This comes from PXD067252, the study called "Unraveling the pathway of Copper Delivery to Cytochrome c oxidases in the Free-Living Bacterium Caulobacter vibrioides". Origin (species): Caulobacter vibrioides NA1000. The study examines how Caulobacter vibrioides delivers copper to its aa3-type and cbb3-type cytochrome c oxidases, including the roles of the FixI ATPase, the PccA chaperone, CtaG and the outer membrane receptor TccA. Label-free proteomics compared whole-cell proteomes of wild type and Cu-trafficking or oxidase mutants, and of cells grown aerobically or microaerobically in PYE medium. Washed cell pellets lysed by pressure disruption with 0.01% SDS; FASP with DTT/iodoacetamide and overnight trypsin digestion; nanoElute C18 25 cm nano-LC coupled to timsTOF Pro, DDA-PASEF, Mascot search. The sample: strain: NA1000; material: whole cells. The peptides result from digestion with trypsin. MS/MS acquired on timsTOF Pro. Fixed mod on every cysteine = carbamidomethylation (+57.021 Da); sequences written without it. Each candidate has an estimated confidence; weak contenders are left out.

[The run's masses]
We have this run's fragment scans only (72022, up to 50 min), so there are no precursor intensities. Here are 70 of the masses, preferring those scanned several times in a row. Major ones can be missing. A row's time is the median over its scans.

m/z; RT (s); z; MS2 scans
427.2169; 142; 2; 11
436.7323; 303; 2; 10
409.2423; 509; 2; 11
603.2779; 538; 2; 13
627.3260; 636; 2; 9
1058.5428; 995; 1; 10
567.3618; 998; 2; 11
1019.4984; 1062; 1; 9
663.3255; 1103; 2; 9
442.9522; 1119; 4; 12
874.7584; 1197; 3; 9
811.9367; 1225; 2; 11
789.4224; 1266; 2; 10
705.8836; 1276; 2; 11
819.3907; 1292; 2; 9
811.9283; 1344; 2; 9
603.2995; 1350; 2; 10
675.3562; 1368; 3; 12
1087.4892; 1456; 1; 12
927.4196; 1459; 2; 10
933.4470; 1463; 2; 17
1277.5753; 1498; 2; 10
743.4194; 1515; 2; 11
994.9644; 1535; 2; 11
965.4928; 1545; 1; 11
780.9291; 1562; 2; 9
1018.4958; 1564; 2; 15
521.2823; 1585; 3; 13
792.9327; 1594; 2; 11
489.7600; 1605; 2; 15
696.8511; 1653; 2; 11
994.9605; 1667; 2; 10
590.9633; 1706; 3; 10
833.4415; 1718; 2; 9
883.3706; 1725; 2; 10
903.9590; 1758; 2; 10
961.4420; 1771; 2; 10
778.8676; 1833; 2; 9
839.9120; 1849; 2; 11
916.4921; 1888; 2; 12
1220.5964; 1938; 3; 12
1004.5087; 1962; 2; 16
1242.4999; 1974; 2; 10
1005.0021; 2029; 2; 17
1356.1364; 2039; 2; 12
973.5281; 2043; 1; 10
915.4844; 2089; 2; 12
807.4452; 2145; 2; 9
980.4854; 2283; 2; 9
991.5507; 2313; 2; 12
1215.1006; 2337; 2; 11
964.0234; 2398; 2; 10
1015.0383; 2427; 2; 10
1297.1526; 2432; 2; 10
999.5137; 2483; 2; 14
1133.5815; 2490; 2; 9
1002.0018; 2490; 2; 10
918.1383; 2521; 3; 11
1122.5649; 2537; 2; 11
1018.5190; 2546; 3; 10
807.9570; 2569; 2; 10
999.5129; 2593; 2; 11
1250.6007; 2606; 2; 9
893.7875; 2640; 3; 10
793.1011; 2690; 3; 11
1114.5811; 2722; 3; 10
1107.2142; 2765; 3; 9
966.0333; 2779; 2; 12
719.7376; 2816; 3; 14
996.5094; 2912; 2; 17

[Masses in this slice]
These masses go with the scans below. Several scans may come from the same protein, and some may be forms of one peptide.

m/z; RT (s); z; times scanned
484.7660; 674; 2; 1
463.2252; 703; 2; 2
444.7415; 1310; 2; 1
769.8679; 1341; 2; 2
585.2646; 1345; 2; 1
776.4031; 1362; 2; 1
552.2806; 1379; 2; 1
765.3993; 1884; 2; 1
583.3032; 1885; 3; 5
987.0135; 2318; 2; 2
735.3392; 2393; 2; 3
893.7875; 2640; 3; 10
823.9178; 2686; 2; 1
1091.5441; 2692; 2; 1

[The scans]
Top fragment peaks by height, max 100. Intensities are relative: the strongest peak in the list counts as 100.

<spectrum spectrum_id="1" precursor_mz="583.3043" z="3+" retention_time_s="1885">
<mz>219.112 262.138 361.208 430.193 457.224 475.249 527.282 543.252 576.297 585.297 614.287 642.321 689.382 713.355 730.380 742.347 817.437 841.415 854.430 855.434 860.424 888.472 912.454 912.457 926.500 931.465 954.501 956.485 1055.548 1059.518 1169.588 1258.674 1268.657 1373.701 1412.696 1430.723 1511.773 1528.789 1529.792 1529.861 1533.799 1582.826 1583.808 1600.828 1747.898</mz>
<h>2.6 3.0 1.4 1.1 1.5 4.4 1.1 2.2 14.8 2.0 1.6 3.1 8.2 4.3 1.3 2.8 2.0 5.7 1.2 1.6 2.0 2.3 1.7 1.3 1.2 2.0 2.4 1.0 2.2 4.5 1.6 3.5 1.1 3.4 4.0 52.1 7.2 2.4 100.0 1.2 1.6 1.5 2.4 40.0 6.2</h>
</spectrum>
Peak annotations: y2 262.138, y3 361.208, y4 475.249, y5 576.297, y6 689.382, y7 817.437, y8 888.472, y11 1258.674, y12 1373.701, y13 1430.723, y14 1529.792, y15 1600.828, b2 219.112, b8 860.424, b9 931.465, b10 1059.518, y14-18 1511.773, y15-18 1582.826, b9-18^2 457.224, precursor 1747.898, int(TNVD) 430.193
First choice: FAVGDRVDAQITNVDK (0.99)

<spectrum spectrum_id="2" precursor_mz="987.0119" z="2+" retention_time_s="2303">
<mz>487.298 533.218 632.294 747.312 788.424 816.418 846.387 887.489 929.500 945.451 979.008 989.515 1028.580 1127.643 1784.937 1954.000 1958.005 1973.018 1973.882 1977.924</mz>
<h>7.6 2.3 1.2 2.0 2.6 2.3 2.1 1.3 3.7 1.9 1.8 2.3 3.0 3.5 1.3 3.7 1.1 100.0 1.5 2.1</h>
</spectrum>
Peak annotations: y4 487.298, y7 816.418, y8 929.500, y9 1028.580, y10 1127.643, y16 1784.937, b5 533.218, b6 632.294, b7 747.312, b8 846.387, b9 945.451, precursor 1973.018
First choice: STSQEVDVVVLDVDPSKR (0.99)

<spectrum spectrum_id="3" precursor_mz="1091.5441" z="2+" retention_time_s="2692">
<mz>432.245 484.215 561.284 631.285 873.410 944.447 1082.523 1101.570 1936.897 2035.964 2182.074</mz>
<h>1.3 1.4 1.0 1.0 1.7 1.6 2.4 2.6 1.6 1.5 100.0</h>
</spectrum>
Peak annotations: y4 432.245, y5 561.284, y11 1101.570, b4 484.215, b5 631.285, b7 873.410, b8 944.447, b18 1936.897, b19 2035.964, precursor-18^2 1082.523, precursor 2182.074
First choice: PWEAFLEAHPVGSTVEGEVK (0.90)

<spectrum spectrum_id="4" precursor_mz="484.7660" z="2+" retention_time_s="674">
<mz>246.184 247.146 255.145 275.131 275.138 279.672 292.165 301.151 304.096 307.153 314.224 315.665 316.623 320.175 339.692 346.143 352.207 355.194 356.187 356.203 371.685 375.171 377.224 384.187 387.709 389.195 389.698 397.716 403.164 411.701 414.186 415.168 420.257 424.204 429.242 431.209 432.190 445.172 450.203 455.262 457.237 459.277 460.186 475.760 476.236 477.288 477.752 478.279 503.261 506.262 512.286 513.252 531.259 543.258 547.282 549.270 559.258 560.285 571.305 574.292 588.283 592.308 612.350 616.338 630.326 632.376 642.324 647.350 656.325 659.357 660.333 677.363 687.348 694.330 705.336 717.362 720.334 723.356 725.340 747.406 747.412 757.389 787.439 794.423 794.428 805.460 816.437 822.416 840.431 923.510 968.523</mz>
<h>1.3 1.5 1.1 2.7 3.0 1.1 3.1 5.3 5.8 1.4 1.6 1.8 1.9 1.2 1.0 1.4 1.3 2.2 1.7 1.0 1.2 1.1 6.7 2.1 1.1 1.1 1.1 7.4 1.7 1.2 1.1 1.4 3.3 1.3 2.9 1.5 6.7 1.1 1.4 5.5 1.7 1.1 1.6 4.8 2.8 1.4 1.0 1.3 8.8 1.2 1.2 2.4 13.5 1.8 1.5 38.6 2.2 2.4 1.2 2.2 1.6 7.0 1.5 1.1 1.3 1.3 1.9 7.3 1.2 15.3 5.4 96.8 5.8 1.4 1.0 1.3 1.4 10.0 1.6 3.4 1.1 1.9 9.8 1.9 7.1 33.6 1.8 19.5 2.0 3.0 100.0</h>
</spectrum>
Peak annotations: y2 246.184, y3 377.224, y5 549.270, y5^2 275.138, y6 677.363, y7 805.460, b2 292.165, b3 420.257, b4 477.288, b5 592.308, b6 723.356, b7 822.416, y5-18 531.259, y6-18 659.357, y6-17 660.333, y7-18 787.439, b4-18 459.277, b5-18 574.292, b6-18 705.336, a7 794.423, precursor-18^2 475.760, precursor 968.523, int(KGD) 301.151, int(GDM) 304.096, int(DMV) 346.143, int(GDMV) 403.164, int(KKGD) 429.242, int(KGDM) 432.190
First choice: YKKGDMVK (0.99)

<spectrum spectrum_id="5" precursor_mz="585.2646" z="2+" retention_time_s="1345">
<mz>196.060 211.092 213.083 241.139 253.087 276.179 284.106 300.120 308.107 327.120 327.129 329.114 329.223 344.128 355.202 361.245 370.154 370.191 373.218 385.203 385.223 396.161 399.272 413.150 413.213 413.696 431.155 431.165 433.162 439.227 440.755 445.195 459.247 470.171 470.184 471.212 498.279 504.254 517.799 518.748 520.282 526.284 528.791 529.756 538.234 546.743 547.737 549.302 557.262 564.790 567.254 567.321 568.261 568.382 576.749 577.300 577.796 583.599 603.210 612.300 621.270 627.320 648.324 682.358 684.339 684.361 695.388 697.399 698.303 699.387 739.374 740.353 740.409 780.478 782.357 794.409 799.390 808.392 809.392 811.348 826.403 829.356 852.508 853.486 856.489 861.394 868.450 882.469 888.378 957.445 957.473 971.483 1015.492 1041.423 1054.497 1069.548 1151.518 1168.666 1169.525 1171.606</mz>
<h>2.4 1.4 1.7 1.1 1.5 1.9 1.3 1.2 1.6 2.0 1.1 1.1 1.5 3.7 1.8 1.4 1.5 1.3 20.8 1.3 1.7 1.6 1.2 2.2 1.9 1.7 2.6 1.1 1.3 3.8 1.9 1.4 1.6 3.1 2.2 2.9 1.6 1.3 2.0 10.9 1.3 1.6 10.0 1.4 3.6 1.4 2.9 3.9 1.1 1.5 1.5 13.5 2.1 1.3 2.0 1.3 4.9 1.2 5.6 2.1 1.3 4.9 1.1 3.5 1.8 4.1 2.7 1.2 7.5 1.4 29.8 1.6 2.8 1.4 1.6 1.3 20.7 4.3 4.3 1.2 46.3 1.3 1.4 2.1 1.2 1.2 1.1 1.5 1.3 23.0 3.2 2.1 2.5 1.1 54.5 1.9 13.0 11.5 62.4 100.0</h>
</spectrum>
Peak annotations: y4 567.321, y5 682.358, y6 739.374, y6^2 370.191, y7 826.403, y8 957.445, y9 1054.497, b2 213.083, b3 344.128, b4 431.155, b6 603.210, y7-18 808.392, y7-17 809.392, y9-18^2 518.748, b4-18 413.150, b5-18 470.171, precursor-17^2 576.749, precursor 1169.525
First choice: DPMSGDTYRK (0.99)

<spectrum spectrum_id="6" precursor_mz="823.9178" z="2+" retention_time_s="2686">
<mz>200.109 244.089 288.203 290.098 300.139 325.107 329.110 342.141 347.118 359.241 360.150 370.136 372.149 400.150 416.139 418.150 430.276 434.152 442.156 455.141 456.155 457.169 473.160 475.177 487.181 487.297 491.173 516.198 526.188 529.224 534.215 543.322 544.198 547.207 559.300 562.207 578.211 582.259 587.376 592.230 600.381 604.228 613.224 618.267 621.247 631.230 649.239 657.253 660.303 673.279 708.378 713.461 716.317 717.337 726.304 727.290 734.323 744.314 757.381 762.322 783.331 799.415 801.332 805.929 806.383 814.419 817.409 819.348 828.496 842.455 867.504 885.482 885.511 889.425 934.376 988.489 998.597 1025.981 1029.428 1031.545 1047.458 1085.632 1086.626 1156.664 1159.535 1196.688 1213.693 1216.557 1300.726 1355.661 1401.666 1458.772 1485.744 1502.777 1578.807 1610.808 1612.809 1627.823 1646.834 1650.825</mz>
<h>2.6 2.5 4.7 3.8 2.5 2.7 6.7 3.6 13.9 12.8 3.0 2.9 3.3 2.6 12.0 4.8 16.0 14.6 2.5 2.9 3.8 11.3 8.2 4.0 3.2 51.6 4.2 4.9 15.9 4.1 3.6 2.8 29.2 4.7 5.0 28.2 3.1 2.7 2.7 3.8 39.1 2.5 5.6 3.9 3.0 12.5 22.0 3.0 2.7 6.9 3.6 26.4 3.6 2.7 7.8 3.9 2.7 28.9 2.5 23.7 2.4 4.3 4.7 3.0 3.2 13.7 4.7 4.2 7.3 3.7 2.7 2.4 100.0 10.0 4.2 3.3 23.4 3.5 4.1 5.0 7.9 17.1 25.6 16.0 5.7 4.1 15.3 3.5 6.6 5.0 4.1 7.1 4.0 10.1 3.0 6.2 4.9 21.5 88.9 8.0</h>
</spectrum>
Peak annotations: y2 288.203, y3 359.241, y4 430.276, y5 487.297, y6 600.381, y7 713.461, y8 828.496, y9 885.511, y10 998.597, y11 1085.632, y11^2 543.322, y12 1156.664, y13 1213.693, y14 1300.726, y15^2 708.378, y16 1502.777, b4 347.118, b5 434.152, b6 491.173, b7 562.207, b8 649.239, b9 762.322, b10 819.348, b11 934.376, b12 1047.458, y9-18 867.504, y16-17 1485.744, b4-18 329.110, b5-18 416.139, b6-18 473.160, b7-18 544.198, b8-18 631.230, b9-18 744.314, b10-18 801.332, a7 534.215, a8 621.247, precursor 1646.834, int(SSD) 290.098
First choice: GSSDSGASLGDILGAALR (0.99)

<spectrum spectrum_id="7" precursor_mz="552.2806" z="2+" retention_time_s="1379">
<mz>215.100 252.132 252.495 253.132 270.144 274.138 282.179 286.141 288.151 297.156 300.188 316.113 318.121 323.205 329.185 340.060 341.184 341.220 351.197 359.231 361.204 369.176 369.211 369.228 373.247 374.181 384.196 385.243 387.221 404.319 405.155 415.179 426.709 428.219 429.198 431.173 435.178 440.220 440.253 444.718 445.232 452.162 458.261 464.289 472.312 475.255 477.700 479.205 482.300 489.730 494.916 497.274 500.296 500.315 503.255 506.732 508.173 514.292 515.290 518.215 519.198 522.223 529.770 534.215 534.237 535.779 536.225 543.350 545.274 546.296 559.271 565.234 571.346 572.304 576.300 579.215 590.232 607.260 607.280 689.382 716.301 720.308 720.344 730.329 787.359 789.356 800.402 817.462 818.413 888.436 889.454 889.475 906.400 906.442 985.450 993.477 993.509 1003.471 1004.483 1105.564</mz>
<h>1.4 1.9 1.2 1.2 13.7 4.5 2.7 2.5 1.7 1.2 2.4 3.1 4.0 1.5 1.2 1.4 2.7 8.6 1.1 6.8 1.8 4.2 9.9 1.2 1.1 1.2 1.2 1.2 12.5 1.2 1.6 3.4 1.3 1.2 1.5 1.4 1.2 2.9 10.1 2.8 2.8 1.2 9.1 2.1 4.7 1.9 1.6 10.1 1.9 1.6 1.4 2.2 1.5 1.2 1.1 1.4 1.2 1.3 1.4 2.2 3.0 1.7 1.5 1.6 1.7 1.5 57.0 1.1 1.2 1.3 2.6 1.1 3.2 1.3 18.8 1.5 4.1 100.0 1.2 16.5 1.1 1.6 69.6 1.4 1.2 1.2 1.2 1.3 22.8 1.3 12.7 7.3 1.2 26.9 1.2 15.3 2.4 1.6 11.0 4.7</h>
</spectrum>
Compared with scan 1, the neutral mass is about 644.34 Da lighter. Recurring here: scan 1's y3, y4, y5 and y6. Moved by the same mass: scan 1's b10 to 415.179 (b4 here).
Peak annotations: y3 361.204, y4 475.255, y5 576.300, y6 689.382, y7 818.413, y8 889.454, y8^2 445.232, y9 1004.483, b2 215.100, b3 286.141, b4 415.179, y5-17 559.271, y7-18 800.402
First choice: VDAQ(+0.98)ITNVDK (0.99)

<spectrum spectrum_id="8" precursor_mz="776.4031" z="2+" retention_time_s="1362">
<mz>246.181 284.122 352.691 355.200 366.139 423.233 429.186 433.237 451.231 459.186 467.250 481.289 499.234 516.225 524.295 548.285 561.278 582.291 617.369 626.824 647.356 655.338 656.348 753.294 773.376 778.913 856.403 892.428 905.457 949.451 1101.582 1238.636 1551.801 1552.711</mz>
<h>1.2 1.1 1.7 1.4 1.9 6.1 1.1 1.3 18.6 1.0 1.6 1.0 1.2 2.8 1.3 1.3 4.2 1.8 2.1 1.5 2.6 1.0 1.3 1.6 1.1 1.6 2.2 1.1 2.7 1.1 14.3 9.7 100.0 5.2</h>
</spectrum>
Peak annotations: y2 246.181, y9 905.457, y11 1101.582, y12 1238.636, y13^2 655.338, b4 451.231, b5 548.285, b6 647.356, b7^2 352.691, a4 423.233, precursor 1551.801
First choice: LEAHPVGSTVEGEVK (0.99)

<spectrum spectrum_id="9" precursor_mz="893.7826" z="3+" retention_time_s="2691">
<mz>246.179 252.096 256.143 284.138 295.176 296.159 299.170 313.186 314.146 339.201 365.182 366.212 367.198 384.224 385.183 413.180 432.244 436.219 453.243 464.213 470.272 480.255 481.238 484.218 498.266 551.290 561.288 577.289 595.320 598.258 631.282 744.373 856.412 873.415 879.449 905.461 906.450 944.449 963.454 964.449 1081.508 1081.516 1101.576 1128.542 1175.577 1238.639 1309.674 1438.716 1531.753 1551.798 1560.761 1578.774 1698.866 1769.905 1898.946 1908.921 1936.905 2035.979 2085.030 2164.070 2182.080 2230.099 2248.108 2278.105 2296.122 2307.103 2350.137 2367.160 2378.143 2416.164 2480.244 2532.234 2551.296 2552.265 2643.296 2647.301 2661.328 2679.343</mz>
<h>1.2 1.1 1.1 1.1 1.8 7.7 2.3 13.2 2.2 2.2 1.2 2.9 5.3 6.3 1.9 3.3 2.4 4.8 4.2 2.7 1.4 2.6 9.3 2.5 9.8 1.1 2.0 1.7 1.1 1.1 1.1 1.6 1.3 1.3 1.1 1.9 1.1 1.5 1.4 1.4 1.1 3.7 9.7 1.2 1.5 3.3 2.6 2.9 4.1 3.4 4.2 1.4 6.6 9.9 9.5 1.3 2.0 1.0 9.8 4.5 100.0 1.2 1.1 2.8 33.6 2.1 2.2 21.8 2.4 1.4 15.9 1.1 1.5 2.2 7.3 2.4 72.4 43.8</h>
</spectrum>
Relative to scan 3, this peptide measures about 497.25 Da heavier. Recurring here: that scan's y4, y5 and y11. Moved by the same mass: scan 3's b5 to 1128.542 (b10 here).
Peak annotations: y2 246.179, y4 432.244, y5 561.288, y9 905.461, y11 1101.576, y11^2 551.290, y12 1238.639, y13 1309.674, y14 1438.716, y15 1551.798, y16 1698.866, y17 1769.905, y18 1898.946, y19 2085.030, y20 2182.080, y21 2296.122, y22 2367.160, y23 2480.244, y24 2551.296, b3 313.186, b4 384.224, b5 498.266, b6 595.320, b10 1128.542, b14 1578.774, b21 2248.108, y7-17 744.373, y20-18 2164.070, y21-18 2278.105, y22-17 2350.137, y22-17^2 1175.577, b3-18 295.176, b3-17 296.159, b4-18 366.212, b4-17 367.198, b5-18 480.255, b5-17 481.238, b9-17 964.449, b14-18 1560.761, b21-18 2230.099, b23-18 2416.164, a5 470.272, precursor 2679.343, int(PW-28) 256.143, int(PW) 284.138, int(LAN) 299.170, int(PWE) 413.180, int(PWEA) 484.218, int(PWEAF) 631.282
First choice: QALANPWEAFLEAHPVGSTVEGEVK (0.99)

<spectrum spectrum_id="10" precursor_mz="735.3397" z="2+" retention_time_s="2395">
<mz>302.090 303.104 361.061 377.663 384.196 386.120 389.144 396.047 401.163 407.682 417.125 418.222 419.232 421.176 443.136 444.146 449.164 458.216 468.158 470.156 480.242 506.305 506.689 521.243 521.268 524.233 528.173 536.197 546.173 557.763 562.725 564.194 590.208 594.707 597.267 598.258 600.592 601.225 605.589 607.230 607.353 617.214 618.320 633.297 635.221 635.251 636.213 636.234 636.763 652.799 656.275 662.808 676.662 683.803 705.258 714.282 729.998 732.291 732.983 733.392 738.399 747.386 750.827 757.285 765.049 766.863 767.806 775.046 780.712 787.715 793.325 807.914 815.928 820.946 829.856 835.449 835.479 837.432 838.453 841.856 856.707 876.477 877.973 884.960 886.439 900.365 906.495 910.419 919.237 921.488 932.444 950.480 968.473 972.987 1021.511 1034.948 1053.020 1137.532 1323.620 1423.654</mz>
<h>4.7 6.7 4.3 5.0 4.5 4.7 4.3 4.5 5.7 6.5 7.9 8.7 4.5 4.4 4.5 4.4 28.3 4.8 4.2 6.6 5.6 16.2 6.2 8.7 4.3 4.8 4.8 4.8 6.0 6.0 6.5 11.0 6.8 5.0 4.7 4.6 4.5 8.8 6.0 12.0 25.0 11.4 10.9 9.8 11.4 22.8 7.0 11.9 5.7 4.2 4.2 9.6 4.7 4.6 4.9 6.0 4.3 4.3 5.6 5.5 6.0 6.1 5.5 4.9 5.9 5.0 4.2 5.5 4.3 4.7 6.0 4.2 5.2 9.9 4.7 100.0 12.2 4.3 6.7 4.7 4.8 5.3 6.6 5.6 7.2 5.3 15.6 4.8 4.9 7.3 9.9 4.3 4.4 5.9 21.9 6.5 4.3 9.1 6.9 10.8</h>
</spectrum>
Peak annotations: y4 506.305, y5 607.353, y6 738.399, y7 835.449, y7^2 418.222, y8 906.495, y9 1021.511, y11^2 633.297, b4 449.164, b5 564.194, b6 635.221, b7 732.291, y12-18^2 652.799, b5-18 546.173, b6-18 617.214, b7-18 714.282, a5 536.197, int(GEDD) 417.125
First choice: FGEDDAPMTAFIR (0.99)

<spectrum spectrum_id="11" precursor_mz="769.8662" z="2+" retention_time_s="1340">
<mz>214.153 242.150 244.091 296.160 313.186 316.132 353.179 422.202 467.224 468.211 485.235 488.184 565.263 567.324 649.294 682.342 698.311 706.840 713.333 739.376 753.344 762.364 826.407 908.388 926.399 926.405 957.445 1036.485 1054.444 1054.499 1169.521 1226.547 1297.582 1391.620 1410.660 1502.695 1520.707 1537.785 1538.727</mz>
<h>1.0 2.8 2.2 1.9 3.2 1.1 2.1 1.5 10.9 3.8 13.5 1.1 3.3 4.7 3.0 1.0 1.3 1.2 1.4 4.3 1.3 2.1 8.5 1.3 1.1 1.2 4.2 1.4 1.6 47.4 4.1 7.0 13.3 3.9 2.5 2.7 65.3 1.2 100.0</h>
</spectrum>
Relative to scan 5, this peptide measures about 369.20 Da heavier. Recurring here: scan 5's y4, y6, y7, y8 and y9. Moved by the same mass: scan 5's b3 to 713.333 (b7 here).
Peak annotations: y4 567.324, y6 739.376, y7 826.407, y8 957.445, y9 1054.499, y10 1169.521, y11 1226.547, y12 1297.582, y12^2 649.294, y13 1410.660, b2 242.150, b3 313.186, b5 485.235, b7 713.333, y9-18 1036.485, b3-17 296.160, b4-17 353.179, b5-18 467.224, b5-17 468.211, b6-17 565.263, a2 214.153, precursor 1538.727, int(AGD) 244.091, int(PMS) 316.132, int(PMSGD) 488.184
First choice: QLAGDPMSGDTYRK (0.99)

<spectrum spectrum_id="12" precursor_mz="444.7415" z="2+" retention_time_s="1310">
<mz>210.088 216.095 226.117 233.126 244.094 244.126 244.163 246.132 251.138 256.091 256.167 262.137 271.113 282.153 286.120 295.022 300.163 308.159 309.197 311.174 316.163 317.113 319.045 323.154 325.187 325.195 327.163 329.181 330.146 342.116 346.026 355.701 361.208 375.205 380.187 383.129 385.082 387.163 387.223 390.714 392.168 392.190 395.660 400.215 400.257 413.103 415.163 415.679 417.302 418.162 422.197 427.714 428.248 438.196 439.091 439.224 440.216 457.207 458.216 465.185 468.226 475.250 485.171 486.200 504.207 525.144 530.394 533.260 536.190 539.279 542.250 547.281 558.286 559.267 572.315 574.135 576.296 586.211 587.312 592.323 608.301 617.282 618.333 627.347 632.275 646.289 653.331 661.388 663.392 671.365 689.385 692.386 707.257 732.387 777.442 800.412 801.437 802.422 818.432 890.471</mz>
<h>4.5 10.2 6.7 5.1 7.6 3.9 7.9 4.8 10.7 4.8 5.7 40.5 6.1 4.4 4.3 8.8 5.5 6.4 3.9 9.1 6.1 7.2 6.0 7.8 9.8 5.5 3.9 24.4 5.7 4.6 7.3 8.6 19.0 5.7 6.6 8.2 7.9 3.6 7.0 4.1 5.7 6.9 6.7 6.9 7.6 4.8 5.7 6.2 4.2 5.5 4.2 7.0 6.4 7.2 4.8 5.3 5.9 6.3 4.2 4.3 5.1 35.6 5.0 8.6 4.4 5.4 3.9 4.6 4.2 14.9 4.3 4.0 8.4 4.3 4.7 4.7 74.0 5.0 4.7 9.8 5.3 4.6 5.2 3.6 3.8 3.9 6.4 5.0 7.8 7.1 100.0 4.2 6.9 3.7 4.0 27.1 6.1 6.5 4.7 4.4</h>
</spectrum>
Against scan 1, the neutral mass is about 859.42 Da lighter. The peaks in common include scan 1's y2, y3, y4, y5 and y6.
Peak annotations: y2 262.137, y3 361.208, y4 475.250, y5 576.296, y6 689.385, b6 627.347, y2-18 244.126, y4-17 458.216, y5-18 558.286, y5-17 559.267, y6-18 671.365, y7-17 800.412, y7-18^2 400.215, int(ITN) 329.181, int(ITNV) 428.248
First choice: AQITNVDK (0.99)

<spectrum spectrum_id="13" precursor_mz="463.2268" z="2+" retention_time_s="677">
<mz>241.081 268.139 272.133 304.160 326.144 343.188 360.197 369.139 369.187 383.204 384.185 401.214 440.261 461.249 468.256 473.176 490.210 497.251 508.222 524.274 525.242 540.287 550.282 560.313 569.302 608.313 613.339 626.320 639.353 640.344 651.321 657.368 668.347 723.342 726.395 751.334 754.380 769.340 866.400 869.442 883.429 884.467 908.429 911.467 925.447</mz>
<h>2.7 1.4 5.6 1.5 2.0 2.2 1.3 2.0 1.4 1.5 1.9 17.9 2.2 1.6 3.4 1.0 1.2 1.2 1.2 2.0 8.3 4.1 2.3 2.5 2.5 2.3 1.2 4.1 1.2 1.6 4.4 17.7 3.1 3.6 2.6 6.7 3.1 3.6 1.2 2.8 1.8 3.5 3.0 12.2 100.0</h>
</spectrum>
Peak annotations: y2 304.160, y3 401.214, y5^2 343.188, b2 241.081, b3 369.139, b4 525.242, b6 751.334, y3-18 383.204, y3-17 384.185, y4-17 540.287, y5-17 668.347, b4-17 508.222, a6 723.342, precursor 925.447
First choice: (-17.03)-QEQRPER (0.99)

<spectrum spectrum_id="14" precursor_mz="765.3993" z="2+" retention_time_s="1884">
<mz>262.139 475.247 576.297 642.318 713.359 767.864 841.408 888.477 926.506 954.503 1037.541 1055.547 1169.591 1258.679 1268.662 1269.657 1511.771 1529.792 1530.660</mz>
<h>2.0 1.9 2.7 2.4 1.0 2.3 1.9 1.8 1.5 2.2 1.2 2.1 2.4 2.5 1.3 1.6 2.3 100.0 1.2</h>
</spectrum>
Against scan 1, the neutral mass is about 218.11 Da lighter. Shared peaks include that scan's y2, y4, y5, y8 and y11. Shifted by that mass: that scan's b8 to 642.318 (b6 here), b9 to 713.359 (b7 here), b10 to 841.408 (b8 here).
Peak annotations: y2 262.139, y4 475.247, y5 576.297, y8 888.477, y11 1258.679, b6 642.318, b7 713.359, b8 841.408, b9 954.503, b10 1055.547, b11 1169.591, b12 1268.662, b10-18 1037.541, a9 926.506, precursor 1529.792, b12 iso1 1269.657
First choice: VGDRVDAQITNVDK (0.99)

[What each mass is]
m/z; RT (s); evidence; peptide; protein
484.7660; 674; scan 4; YKKGDMVK; 30S ribosomal protein S1 (A0A0H3CCW5)
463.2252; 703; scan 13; (-17.03)-QEQRPER; 30S ribosomal protein S1 (A0A0H3CCW5)
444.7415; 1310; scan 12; AQITNVDK; 30S ribosomal protein S1 (A0A0H3CCW5)
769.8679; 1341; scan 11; QLAGDPMSGDTYRK; 30S ribosomal protein S1 (A0A0H3CCW5)
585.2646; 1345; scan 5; DPMSGDTYRK; 30S ribosomal protein S1 (A0A0H3CCW5)
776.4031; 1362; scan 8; LEAHPVGSTVEGEVK; 30S ribosomal protein S1 (A0A0H3CCW5)
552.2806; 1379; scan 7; VDAQ(+0.98)ITNVDK; 30S ribosomal protein S1 (A0A0H3CCW5)
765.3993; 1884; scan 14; VGDRVDAQITNVDK; 30S ribosomal protein S1 (A0A0H3CCW5)
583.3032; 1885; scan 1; FAVGDRVDAQITNVDK; 30S ribosomal protein S1 (A0A0H3CCW5)
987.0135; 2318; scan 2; STSQEVDVVVLDVDPSKR; 30S ribosomal protein S1 (A0A0H3CCW5)
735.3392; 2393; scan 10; FGEDDAPMTAFIR; 30S ribosomal protein S1 (A0A0H3CCW5)
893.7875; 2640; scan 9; QALANPWEAFLEAHPVGSTVEGEVK; 30S ribosomal protein S1 (A0A0H3CCW5)
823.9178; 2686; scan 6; GSSDSGASLGDILGAALR; 30S ribosomal protein S1 (A0A0H3CCW5)
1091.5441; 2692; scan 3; PWEAFLEAHPVGSTVEGEVK; 30S ribosomal protein S1 (A0A0H3CCW5)

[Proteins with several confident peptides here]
- Scans 1, 2, 3, 4, 5, 6, 7, 8, 9, 10, 11, 12, 13 and 14: 14 peptides of 30S ribosomal protein S1 (CCNA_03702, A0A0H3CCW5). These scans cover residues 333-350, 358-382, 419-426, 445-458, 478-490, 499-521 and 546-563 of its 569 residues.